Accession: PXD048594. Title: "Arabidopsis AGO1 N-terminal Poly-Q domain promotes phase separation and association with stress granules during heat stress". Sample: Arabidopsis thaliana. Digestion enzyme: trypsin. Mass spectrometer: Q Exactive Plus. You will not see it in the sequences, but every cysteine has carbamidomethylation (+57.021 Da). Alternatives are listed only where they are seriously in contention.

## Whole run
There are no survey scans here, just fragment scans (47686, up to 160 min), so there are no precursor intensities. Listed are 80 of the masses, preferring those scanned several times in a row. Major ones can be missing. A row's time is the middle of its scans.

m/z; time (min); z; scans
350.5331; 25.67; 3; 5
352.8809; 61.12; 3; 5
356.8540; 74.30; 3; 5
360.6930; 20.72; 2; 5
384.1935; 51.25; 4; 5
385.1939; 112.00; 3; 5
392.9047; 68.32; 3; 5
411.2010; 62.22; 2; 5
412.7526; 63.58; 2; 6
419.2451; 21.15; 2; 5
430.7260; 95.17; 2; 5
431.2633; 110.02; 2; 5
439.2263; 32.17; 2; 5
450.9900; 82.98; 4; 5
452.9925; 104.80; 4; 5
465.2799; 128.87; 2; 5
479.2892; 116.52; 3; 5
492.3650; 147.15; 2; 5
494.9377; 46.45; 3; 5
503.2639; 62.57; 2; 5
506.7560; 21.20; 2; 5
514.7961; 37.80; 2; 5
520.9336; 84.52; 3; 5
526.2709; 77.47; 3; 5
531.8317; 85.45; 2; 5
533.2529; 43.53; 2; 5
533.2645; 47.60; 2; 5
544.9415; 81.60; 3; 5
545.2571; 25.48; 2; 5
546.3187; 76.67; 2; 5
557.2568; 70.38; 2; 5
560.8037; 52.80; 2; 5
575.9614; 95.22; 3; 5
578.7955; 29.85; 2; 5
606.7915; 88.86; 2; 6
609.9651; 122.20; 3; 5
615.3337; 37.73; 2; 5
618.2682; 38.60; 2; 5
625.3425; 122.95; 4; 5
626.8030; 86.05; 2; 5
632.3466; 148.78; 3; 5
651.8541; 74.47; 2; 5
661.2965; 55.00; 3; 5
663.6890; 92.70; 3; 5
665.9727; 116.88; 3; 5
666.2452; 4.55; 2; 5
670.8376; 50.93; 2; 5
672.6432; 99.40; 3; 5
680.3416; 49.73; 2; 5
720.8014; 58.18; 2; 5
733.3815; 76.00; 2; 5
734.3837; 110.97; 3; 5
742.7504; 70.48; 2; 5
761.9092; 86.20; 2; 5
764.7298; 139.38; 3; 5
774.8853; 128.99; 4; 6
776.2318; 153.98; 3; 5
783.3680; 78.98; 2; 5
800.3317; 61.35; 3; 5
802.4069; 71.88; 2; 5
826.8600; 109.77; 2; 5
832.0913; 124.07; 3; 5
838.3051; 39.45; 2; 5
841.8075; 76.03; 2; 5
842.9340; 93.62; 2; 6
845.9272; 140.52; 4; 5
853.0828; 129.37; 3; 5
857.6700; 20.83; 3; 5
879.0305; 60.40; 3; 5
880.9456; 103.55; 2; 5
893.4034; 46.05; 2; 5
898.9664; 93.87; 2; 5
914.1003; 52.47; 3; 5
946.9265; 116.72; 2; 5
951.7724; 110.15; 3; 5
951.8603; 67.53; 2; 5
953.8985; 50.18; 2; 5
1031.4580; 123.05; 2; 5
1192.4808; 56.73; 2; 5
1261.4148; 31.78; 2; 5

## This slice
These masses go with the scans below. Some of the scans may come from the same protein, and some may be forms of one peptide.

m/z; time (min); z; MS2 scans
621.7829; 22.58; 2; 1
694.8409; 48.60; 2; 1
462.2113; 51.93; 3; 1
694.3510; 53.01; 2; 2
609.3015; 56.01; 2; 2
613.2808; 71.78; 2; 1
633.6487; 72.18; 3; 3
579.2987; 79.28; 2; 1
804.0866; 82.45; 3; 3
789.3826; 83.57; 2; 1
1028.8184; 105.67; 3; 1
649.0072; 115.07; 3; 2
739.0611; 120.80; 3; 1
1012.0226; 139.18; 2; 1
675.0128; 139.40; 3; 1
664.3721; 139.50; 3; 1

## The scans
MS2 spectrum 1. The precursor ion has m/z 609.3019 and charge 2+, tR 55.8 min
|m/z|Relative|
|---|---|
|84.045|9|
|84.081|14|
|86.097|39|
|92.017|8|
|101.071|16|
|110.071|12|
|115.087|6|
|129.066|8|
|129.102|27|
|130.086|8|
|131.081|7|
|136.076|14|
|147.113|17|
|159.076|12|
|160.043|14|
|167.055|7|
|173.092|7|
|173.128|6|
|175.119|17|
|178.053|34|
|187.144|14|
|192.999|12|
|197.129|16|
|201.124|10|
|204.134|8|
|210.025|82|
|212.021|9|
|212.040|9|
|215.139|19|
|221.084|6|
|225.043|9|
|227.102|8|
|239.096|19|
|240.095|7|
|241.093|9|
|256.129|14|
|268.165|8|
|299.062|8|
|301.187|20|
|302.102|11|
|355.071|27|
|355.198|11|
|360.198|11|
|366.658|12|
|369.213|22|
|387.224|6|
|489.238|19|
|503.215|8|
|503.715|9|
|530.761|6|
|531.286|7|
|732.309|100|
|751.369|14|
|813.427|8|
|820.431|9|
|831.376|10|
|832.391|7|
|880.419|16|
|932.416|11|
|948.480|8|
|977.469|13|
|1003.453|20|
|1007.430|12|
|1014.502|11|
Assignment: ITATVPCDAGGR
P(correct): 0.99
Fragment annotation:
175.119 → y(1)
360.198 → y(4)
732.309 → y(7)
366.658 → y(7)++
831.376 → y(8)
932.416 → y(9)
1003.453 → y(10)
215.139 → b(2)
387.224 → b(4)
197.129 → b(2)-H2O
268.165 → b(3)-H2O
369.213 → b(4)-H2O
187.144 → a(2)
86.097 → immonium L/I

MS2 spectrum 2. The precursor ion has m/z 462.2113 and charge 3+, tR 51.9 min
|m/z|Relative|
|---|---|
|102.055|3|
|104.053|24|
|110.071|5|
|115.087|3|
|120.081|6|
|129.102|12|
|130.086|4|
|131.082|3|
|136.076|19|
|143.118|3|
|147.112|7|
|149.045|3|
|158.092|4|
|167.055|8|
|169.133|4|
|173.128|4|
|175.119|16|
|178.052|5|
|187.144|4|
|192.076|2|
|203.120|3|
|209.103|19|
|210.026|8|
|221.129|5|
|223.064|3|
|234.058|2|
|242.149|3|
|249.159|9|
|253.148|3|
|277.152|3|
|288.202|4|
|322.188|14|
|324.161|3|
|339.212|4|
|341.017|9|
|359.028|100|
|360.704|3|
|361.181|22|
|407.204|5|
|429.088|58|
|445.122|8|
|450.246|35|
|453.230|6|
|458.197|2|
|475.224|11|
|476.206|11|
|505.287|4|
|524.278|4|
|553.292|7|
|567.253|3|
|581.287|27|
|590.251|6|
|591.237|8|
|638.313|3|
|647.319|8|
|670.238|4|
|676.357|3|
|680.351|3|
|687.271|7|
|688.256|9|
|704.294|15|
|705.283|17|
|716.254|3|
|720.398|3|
Assignment: AHIQMVNDN(+0.98)GER
P(correct): 0.80
Not ruled out: AHIQMVN(+0.98)DNGER, probability 0.15
Fragment annotation (top candidate):
175.119 → y(1)
361.181 → y(3)
476.206 → y(4)
591.237 → y(5)
705.283 → y(6)
209.103 → b(2)
322.188 → b(3)
450.246 → b(4)
581.287 → b(5)
680.351 → b(6)
158.092 → y(1)-NH3
458.197 → y(4)-H2O
687.271 → y(6)-H2O
688.256 → y(6)-NH3
553.292 → a(5)
102.055 → immonium E
104.053 → immonium M
110.071 → immonium H

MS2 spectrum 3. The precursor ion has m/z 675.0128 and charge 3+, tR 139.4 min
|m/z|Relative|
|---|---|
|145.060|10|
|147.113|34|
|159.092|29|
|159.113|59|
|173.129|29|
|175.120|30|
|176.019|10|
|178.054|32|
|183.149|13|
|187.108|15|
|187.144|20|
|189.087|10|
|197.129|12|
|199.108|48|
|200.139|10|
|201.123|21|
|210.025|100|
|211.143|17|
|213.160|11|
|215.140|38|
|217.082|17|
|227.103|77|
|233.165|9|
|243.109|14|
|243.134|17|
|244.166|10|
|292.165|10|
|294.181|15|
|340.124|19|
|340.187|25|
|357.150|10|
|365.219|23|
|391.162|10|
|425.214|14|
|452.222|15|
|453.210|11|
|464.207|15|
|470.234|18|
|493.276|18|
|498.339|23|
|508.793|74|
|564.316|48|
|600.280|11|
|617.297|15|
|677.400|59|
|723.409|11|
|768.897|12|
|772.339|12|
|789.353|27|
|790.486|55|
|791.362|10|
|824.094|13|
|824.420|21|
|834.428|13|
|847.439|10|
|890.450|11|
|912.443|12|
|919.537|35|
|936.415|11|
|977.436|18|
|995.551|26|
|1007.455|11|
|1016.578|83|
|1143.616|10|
Assignment: QNNIFN(+0.98)GFAPEILAQAFK
P(correct): 0.95
Fragment annotation:
147.113 → y(1)
294.181 → y(2)
365.219 → y(3)
493.276 → y(4)
564.316 → y(5)
677.400 → y(6)
790.486 → y(7)
919.537 → y(8)
1016.578 → y(9)
508.793 → y(9)++
243.109 → b(2)
357.150 → b(3)
470.234 → b(4)
617.297 → b(5)
789.353 → b(7)
936.415 → b(8)
1007.455 → b(9)
768.897 → y(14)-NH3++
340.124 → b(3)-NH3
452.222 → b(4)-H2O
453.210 → b(4)-NH3
600.280 → b(5)-NH3
772.339 → b(7)-NH3
199.108 → int. PE-CO
215.140 → int. EI-CO
227.103 → int. PE
243.134 → int. EI
340.187 → int. PEI
391.162 → int. N(+0.98)GFA

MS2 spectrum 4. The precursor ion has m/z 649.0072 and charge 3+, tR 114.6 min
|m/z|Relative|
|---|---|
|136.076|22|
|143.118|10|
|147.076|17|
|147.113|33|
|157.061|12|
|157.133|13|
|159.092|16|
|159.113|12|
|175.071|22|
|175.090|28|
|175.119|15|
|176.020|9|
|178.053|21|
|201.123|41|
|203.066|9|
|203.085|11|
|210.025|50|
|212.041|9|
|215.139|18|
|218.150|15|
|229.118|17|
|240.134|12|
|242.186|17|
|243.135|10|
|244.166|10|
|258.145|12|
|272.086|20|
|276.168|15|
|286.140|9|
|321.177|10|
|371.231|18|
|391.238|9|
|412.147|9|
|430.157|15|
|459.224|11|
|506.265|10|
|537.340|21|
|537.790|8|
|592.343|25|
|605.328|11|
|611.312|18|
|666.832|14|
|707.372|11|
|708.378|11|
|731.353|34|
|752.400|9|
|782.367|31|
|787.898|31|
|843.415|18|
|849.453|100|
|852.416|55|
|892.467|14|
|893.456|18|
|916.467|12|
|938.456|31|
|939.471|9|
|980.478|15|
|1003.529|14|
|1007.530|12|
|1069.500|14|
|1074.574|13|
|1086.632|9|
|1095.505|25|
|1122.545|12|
Assignment: IKEIEEEAGALREMQAK
P(correct): 0.99
Fragment annotation:
147.113 → y(1)
218.150 → y(2)
1003.529 → y(9)
1074.574 → y(10)
537.790 → y(10)++
666.832 → y(12)++
731.353 → y(13)++
787.898 → y(14)++
852.416 → y(15)++
916.467 → y(16)++
611.312 → y(16)+++
242.186 → b(2)
371.231 → b(3)
201.123 → y(2)-NH3
843.415 → y(15)-H2O++

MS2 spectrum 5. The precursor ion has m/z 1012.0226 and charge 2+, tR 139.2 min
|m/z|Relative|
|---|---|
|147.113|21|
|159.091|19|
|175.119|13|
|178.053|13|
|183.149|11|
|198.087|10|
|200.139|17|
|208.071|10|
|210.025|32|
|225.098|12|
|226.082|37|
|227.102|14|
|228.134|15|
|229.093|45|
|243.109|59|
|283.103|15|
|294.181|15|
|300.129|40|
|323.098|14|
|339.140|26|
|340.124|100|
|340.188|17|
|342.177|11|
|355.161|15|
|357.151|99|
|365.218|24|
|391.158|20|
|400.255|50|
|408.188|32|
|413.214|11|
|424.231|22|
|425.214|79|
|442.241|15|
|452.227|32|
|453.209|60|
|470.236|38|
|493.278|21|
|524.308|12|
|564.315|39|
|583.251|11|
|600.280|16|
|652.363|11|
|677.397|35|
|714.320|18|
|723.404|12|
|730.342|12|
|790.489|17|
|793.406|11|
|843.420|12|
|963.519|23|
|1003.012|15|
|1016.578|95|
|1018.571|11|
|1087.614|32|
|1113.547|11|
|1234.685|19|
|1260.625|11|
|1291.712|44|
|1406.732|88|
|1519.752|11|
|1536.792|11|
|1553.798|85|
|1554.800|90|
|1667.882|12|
Same neutral mass as scan 3, in a different charge state and at about the same time. The peaks in common include scan 3's y(1), y(2), y(3), y(4), y(5), y(6), y(7) and y(9).
Assignment: QNNIFN(+0.98)GFAPEILAQAFK
P(correct): 0.99
Fragment annotation:
147.113 → y(1)
294.181 → y(2)
365.218 → y(3)
493.278 → y(4)
564.315 → y(5)
677.397 → y(6)
790.489 → y(7)
1016.578 → y(9)
1087.614 → y(10)
1234.685 → y(11)
1291.712 → y(12)
1406.732 → y(13)
1553.798 → y(14)
243.109 → b(2)
357.151 → b(3)
470.236 → b(4)
225.098 → b(2)-H2O
226.082 → b(2)-NH3
339.140 → b(3)-H2O
340.124 → b(3)-NH3
452.227 → b(4)-H2O
453.209 → b(4)-NH3
600.280 → b(5)-NH3
714.320 → b(6)-H2O
442.241 → a(4)
1003.012 → p-H2O++
200.139 → int. NI-CO
227.102 → int. PE
228.134 → int. NI
229.093 → int. NN
340.188 → int. PEI
342.177 → int. NNI
524.308 → int. PEILA
652.363 → int. PEILAQ
1554.800 → y(14) isotope

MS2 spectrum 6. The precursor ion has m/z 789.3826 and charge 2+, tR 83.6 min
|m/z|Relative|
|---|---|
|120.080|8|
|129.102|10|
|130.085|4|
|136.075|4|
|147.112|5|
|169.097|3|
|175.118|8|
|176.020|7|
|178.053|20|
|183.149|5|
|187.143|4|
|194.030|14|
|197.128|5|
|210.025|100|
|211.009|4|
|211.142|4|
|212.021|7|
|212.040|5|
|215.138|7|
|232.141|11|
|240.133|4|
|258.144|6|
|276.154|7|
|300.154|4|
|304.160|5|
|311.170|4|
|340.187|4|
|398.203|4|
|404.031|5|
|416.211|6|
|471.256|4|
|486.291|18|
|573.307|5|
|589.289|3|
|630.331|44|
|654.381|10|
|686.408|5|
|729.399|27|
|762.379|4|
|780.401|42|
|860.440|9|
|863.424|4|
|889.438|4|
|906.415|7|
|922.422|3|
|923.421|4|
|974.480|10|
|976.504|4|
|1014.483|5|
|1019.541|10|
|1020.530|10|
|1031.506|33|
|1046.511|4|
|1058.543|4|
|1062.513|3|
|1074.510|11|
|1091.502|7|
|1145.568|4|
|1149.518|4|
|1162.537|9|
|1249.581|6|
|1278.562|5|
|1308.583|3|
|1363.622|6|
Assignment: ITNSMGNMVGGGNLGR
P(correct): 0.99
Fragment annotation:
175.118 → y(1)
232.141 → y(2)
573.307 → y(6)
630.331 → y(7)
729.399 → y(8)
860.440 → y(9)
974.480 → y(10)
1031.506 → y(11)
1162.537 → y(12)
1249.581 → y(13)
1363.622 → y(14)
215.138 → b(2)
416.211 → b(4)
1014.483 → y(11)-NH3
197.128 → b(2)-H2O
311.170 → b(3)-H2O
398.203 → b(4)-H2O
187.143 → a(2)

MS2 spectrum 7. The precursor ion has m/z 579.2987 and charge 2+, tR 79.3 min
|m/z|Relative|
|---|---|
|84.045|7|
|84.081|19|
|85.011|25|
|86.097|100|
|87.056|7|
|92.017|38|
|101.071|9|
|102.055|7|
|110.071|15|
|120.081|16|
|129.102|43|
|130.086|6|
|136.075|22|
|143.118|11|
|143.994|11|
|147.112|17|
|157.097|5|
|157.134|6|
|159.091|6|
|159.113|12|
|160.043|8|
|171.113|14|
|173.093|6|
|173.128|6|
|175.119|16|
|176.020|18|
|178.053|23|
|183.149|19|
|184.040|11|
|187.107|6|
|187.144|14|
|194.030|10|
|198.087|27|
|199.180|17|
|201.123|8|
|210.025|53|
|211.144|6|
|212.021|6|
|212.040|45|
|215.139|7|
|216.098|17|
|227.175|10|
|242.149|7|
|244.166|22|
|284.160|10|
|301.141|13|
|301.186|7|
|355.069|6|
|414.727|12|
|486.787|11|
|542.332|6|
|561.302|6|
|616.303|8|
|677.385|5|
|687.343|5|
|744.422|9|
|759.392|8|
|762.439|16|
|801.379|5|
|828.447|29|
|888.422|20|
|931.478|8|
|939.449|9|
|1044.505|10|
Assignment: LGVSNAGWEPK
P(correct): 0.99
Fragment annotation:
147.112 → y(1)
244.166 → y(2)
616.303 → y(5)
687.343 → y(6)
801.379 → y(7)
888.422 → y(8)
1044.505 → y(10)
171.113 → b(2)
129.102 → y(1)-H2O
130.086 → y(1)-NH3
143.118 → a(2)
84.045 → immonium E-H2O
84.081 → immonium K-NH3
86.097 → immonium L/I
87.056 → immonium N
102.055 → immonium E
159.091 → immonium W

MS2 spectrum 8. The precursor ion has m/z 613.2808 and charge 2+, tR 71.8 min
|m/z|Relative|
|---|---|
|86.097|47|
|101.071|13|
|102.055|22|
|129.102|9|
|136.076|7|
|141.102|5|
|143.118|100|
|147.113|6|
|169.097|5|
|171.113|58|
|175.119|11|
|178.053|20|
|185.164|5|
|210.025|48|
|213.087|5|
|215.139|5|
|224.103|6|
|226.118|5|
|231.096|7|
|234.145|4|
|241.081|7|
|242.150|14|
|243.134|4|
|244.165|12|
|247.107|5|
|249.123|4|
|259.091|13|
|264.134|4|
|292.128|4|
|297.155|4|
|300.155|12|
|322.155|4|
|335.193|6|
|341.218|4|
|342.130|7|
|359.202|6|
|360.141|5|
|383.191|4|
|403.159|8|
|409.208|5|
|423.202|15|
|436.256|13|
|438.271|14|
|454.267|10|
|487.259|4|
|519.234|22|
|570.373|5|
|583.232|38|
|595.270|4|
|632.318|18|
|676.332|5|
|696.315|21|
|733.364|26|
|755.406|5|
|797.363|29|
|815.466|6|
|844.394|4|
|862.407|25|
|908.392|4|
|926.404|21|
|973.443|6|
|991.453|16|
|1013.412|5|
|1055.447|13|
Assignment: GLEETLCTM(+15.99)R
P(correct): 0.99
Fragment annotation:
175.119 → y(1)
322.155 → y(2)
423.202 → y(3)
583.232 → y(4)
696.315 → y(5)
797.363 → y(6)
926.404 → y(7)
1055.447 → y(8)
171.113 → b(2)
300.155 → b(3)
359.202 → y(3)-CH4SO
519.234 → y(4)-CH4SO
632.318 → y(5)-CH4SO
733.364 → y(6)-CH4SO
862.407 → y(7)-CH4SO
908.392 → y(7)-H2O
991.453 → y(8)-CH4SO
143.118 → a(2)
213.087 → int. ET-H2O
215.139 → int. TL
231.096 → int. ET
241.081 → int. EE-H2O
243.134 → int. LE
259.091 → int. EE
342.130 → int. EET-H2O
360.141 → int. EET
86.097 → immonium L/I
102.055 → immonium E

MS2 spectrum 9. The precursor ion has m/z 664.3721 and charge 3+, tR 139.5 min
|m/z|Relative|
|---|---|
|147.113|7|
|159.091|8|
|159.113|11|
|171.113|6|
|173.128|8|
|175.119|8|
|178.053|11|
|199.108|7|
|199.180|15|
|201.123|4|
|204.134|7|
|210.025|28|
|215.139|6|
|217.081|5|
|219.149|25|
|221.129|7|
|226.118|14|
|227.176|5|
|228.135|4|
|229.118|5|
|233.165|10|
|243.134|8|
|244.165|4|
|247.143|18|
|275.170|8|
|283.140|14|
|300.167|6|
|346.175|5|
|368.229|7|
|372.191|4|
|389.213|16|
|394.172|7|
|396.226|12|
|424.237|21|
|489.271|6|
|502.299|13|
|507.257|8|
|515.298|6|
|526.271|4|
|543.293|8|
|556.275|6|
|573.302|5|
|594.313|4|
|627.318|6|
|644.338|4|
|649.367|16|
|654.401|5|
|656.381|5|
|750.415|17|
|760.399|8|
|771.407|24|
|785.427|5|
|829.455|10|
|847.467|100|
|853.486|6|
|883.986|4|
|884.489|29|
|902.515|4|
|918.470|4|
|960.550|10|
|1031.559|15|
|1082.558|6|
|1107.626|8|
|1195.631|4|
Assignment: FVIEPQGLFLPTFLNAGK
P(correct): 0.99
Fragment annotation:
147.113 → y(1)
204.134 → y(2)
275.170 → y(3)
389.213 → y(4)
502.299 → y(5)
649.367 → y(6)
750.415 → y(7)
847.467 → y(8)
424.237 → y(8)++
960.550 → y(9)
1107.626 → y(10)
247.143 → b(2)
489.271 → b(4)
771.407 → b(7)
884.489 → b(8)
1031.559 → b(9)
372.191 → y(4)-NH3
829.455 → y(8)-H2O
219.149 → a(2)
171.113 → int. GL
199.108 → int. PT
215.139 → int. IE-CO
226.118 → int. PQ
228.135 → int. LN
243.134 → int. IE
283.140 → int. PQG
346.175 → int. PTF
396.226 → int. PQGL
543.293 → int. PQGLF
573.302 → int. PTFLN
644.338 → int. PTFLNA
656.381 → int. PQGLFL

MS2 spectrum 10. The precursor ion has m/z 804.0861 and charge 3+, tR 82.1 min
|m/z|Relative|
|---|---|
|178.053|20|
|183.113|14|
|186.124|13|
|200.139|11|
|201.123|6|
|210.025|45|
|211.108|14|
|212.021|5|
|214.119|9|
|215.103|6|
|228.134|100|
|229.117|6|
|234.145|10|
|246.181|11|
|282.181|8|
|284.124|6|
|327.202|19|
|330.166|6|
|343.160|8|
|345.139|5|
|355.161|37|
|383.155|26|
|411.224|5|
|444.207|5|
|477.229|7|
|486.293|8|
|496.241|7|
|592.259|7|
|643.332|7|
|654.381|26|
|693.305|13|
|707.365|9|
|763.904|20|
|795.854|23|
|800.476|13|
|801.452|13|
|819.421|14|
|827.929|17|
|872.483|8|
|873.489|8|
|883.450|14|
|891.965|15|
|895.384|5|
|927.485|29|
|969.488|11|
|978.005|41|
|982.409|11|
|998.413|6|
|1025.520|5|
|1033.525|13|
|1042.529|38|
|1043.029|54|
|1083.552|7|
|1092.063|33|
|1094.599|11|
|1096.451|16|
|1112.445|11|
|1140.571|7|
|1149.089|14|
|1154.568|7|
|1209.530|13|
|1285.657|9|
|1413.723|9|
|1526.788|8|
Assignment: INVETAQQLQNQQDNRGNIVK
P(correct): 0.99
Fragment annotation:
246.181 → y(2)
800.476 → y(7)
1285.657 → y(11)
643.332 → y(11)++
1413.723 → y(12)
707.365 → y(12)++
1526.788 → y(13)
763.904 → y(13)++
827.929 → y(14)++
891.965 → y(15)++
927.485 → y(16)++
978.005 → y(17)++
1042.529 → y(18)++
1092.063 → y(19)++
1149.089 → y(20)++
228.134 → b(2)
327.202 → b(3)
969.488 → b(17)++
819.421 → y(14)-NH3++
883.450 → y(15)-NH3++
1033.525 → y(18)-H2O++
1083.552 → y(19)-NH3++
1140.571 → y(20)-NH3++
211.108 → b(2)-NH3
200.139 → a(2)
186.124 → int. NV-CO
201.123 → int. VE-CO
214.119 → int. NV
229.117 → int. VE
330.166 → int. VET
343.160 → int. NVE
444.207 → int. NVET
1043.029 → y(18)++ isotope

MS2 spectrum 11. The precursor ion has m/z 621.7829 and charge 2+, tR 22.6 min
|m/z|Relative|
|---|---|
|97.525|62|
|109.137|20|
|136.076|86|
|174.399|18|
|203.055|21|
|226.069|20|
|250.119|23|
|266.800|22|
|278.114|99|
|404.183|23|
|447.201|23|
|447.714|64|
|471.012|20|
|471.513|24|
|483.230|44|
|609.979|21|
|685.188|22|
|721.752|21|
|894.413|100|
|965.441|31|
Assignment: YNAPDNQHQR
P(correct): 0.60
Fragment annotation:
894.413 → y(7)
447.714 → y(7)++
965.441 → y(8)
483.230 → y(8)++
278.114 → b(2)
250.119 → a(2)
136.076 → immonium Y

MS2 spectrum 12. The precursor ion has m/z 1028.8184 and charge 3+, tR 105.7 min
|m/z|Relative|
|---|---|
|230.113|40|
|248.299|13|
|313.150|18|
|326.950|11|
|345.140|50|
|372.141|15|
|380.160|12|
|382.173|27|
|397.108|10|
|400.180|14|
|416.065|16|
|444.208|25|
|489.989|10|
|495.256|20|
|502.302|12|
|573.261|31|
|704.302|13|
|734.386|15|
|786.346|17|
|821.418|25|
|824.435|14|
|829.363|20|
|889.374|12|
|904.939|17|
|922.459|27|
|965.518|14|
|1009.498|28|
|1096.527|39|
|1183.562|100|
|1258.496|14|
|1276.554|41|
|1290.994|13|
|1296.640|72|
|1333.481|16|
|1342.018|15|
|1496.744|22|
Assignment: TQDVEMKDNNTPSQSIISSSTSTMQNLK
P(correct): 0.99
Fragment annotation:
502.302 → y(4)
734.386 → y(6)
821.418 → y(7)
922.459 → y(8)
1009.498 → y(9)
1096.527 → y(10)
1183.562 → y(11)
1296.640 → y(12)
1496.744 → y(14)
904.939 → y(17)++
230.113 → b(2)
345.140 → b(3)
444.208 → b(4)
573.261 → b(5)
704.302 → b(6)
1276.554 → b(11)
786.346 → b(14)-NH3++
829.363 → b(15)-H2O++
313.150 → int. NTP
400.180 → int. NTPS

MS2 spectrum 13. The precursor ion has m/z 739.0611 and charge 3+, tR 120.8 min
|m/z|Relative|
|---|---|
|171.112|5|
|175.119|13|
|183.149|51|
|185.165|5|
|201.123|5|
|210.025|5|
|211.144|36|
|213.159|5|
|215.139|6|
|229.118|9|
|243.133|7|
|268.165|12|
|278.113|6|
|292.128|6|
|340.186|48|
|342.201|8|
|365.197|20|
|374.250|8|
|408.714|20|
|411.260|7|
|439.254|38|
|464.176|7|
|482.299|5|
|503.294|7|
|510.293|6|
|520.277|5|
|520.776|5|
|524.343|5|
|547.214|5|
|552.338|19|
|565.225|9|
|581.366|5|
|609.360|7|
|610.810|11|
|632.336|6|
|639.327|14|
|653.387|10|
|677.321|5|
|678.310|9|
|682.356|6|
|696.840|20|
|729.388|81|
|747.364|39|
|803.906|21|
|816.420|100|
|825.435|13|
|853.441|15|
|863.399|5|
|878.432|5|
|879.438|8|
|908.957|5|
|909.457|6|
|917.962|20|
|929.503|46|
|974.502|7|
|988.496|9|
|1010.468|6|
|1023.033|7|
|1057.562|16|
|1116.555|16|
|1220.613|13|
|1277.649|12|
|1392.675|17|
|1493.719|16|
Assignment: GLPLEVITN(+0.98)GYQISPEEAKR
P(correct): 0.99
Fragment annotation:
175.119 → y(1)
374.250 → y(3)
503.294 → y(4)
632.336 → y(5)
729.388 → y(6)
365.197 → y(6)++
816.420 → y(7)
408.714 → y(7)++
929.503 → y(8)
1057.562 → y(9)
610.810 → y(10)++
1277.649 → y(11)
639.327 → y(11)++
1392.675 → y(12)
696.840 → y(12)++
1493.719 → y(13)
747.364 → y(13)++
803.906 → y(14)++
853.441 → y(15)++
917.962 → y(16)++
974.502 → y(17)++
1023.033 → y(18)++
682.356 → y(18)+++
171.112 → b(2)
268.165 → b(3)
510.293 → b(5)
609.360 → b(6)
520.277 → y(9)-H2O++
520.776 → y(9)-NH3++
908.957 → y(16)-H2O++
909.457 → y(16)-NH3++
482.299 → a(5)
581.366 → a(6)
183.149 → int. LP-CO
185.165 → int. VI-CO
201.123 → int. IS
211.144 → int. LP
213.159 → int. VI
215.139 → int. IT
229.118 → int. EV
243.133 → int. LE
292.128 → int. YQ
340.186 → int. PLE
342.201 → int. LEV
439.254 → int. PLEV
464.176 → int. N(+0.98)GYQ
552.338 → int. PLEVI
653.387 → int. PLEVIT

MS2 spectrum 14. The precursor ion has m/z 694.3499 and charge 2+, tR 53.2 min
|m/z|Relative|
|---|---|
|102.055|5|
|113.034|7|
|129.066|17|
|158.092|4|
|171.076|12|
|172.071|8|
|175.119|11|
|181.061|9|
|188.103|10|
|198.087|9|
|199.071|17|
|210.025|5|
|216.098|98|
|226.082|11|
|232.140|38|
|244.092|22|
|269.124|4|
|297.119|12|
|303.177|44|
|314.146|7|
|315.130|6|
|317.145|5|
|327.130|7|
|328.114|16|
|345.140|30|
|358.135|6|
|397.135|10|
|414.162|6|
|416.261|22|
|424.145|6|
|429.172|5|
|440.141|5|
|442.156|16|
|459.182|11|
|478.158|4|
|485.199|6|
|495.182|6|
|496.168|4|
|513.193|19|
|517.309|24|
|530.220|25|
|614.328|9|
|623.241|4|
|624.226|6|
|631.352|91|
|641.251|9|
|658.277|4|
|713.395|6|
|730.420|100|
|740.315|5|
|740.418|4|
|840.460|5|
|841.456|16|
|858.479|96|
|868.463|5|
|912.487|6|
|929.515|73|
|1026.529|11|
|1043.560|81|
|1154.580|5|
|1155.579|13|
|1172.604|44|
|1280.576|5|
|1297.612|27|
Assignment: TNENAQVNTLAGR
P(correct): 0.99
Fragment annotation:
175.119 → y(1)
232.140 → y(2)
303.177 → y(3)
416.261 → y(4)
517.309 → y(5)
631.352 → y(6)
730.420 → y(7)
858.479 → y(8)
929.515 → y(9)
1043.560 → y(10)
1172.604 → y(11)
216.098 → b(2)
345.140 → b(3)
459.182 → b(4)
530.220 → b(5)
658.277 → b(6)
158.092 → y(1)-NH3
614.328 → y(6)-NH3
713.395 → y(7)-NH3
841.456 → y(8)-NH3
912.487 → y(9)-NH3
1026.529 → y(10)-NH3
1155.579 → y(11)-NH3
198.087 → b(2)-H2O
199.071 → b(2)-NH3
327.130 → b(3)-H2O
328.114 → b(3)-NH3
442.156 → b(4)-NH3
513.193 → b(5)-NH3
641.251 → b(6)-NH3
740.315 → b(7)-NH3
188.103 → a(2)
317.145 → a(3)
129.066 → int. AG
226.082 → int. NE-H2O
244.092 → int. NE
297.119 → int. ENA-H2O
314.146 → int. NAQ
315.130 → int. ENA
358.135 → int. NEN
429.172 → int. NENA
102.055 → immonium E

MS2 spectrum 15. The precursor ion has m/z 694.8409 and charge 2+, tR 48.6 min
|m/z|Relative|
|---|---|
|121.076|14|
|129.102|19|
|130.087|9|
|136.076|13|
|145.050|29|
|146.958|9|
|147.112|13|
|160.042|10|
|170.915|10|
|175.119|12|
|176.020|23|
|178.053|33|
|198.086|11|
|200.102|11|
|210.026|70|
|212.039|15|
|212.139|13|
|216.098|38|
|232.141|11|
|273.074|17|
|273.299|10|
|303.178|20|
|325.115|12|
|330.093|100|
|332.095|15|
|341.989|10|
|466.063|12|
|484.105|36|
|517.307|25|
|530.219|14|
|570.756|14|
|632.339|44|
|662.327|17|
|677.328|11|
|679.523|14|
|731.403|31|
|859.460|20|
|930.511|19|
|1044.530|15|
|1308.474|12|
Against scan 14, this peptide measures about 0.98 Da heavier. Recurring here: scan 14's b(2), b(5), y(1), y(2), y(3) and y(5). Shifted by that mass: scan 14's y(6) to 632.339, y(7) to 731.403, y(8) to 859.460, y(9) to 930.511, y(10) to 1044.530.
Assignment: TNENAQVN(+0.98)TLAGR
P(correct): 0.99
Fragment annotation:
175.119 → y(1)
232.141 → y(2)
303.178 → y(3)
517.307 → y(5)
632.339 → y(6)
731.403 → y(7)
859.460 → y(8)
930.511 → y(9)
1044.530 → y(10)
216.098 → b(2)
530.219 → b(5)
198.086 → b(2)-H2O

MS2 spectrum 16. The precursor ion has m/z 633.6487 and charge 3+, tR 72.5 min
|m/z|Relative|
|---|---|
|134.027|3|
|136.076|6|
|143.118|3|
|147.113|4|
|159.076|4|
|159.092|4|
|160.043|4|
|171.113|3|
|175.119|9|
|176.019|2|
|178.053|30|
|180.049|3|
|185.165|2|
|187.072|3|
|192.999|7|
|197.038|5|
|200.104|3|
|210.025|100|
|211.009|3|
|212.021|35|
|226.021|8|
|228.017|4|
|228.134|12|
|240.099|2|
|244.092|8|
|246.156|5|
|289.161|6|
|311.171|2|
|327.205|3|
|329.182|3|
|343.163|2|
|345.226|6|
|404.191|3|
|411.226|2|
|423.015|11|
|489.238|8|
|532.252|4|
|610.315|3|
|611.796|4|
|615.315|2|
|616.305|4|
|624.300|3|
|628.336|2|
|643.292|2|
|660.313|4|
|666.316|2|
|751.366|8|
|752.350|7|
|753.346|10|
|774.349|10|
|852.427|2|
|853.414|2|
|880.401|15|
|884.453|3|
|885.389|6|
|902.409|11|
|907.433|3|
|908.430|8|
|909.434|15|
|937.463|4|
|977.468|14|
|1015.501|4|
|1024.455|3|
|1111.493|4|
Compared with scan 10, this peptide measures about 511.31 Da lighter. The peaks in common include that scan's b(2) and b(3). Moved by the same mass: that scan's y(7) to 289.161 (y(2) here), y(11) to 774.349 (y(6) here), y(12) to 902.409 (y(7) here).
Assignment: INVETAQQLQNQQDNR
P(correct): 0.99
Fragment annotation:
175.119 → y(1)
289.161 → y(2)
404.191 → y(3)
532.252 → y(4)
660.313 → y(5)
774.349 → y(6)
902.409 → y(7)
1015.501 → y(8)
228.134 → b(2)
327.205 → b(3)
628.336 → b(6)
884.453 → b(8)
643.292 → y(5)-NH3
885.389 → y(7)-NH3
610.315 → b(6)-H2O

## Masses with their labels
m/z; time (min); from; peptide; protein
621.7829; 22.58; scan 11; YNAPDNQHQR (uncertain); NFXL1, if the peptide is right
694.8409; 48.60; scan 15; TNENAQVN(+0.98)TLAGR; CRB
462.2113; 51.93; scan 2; AHIQMVNDN(+0.98)GER (site uncertain); CRB
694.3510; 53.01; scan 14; TNENAQVNTLAGR; CRB
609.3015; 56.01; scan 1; ITATVPCDAGGR; NFXL1
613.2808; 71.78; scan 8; GLEETLCTM(+15.99)R; CRB
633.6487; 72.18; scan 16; INVETAQQLQNQQDNR; CRB
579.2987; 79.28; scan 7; LGVSNAGWEPK; NFXL1
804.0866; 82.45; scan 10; INVETAQQLQNQQDNRGNIVK; CRB
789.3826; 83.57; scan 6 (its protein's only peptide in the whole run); ITNSMGNMVGGGNLGR; VIP2 (rests on one peptide)
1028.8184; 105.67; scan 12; TQDVEMKDNNTPSQSIISSSTSTMQNLK; hypothetical protein (A0A7G2DUN1)
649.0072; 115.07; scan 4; IKEIEEEAGALREMQAK; PABN1
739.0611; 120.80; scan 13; GLPLEVITN(+0.98)GYQISPEEAKR; CRB
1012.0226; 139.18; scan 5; QNNIFN(+0.98)GFAPEILAQAFK; CRB
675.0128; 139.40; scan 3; QNNIFN(+0.98)GFAPEILAQAFK; CRB
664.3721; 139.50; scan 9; FVIEPQGLFLPTFLNAGK; CRB

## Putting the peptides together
- Scans 1 and 7: 2 peptides of NF-X1-type zinc finger protein NFXL1 (NFXL1, Q9SY59). These scans cover residues 792-803 and 944-954 of its 1188 residues. Scan 11 may belong here too.
- Scans 2, 3, 5, 8, 9, 10, 13, 14, 15 and 16: 8 peptides of 12S seed storage protein CRB (CRB, P15456). These scans cover residues 71-88, 205-243, 270-279, 348-359, 395-407 and 413-432 of its 455 residues.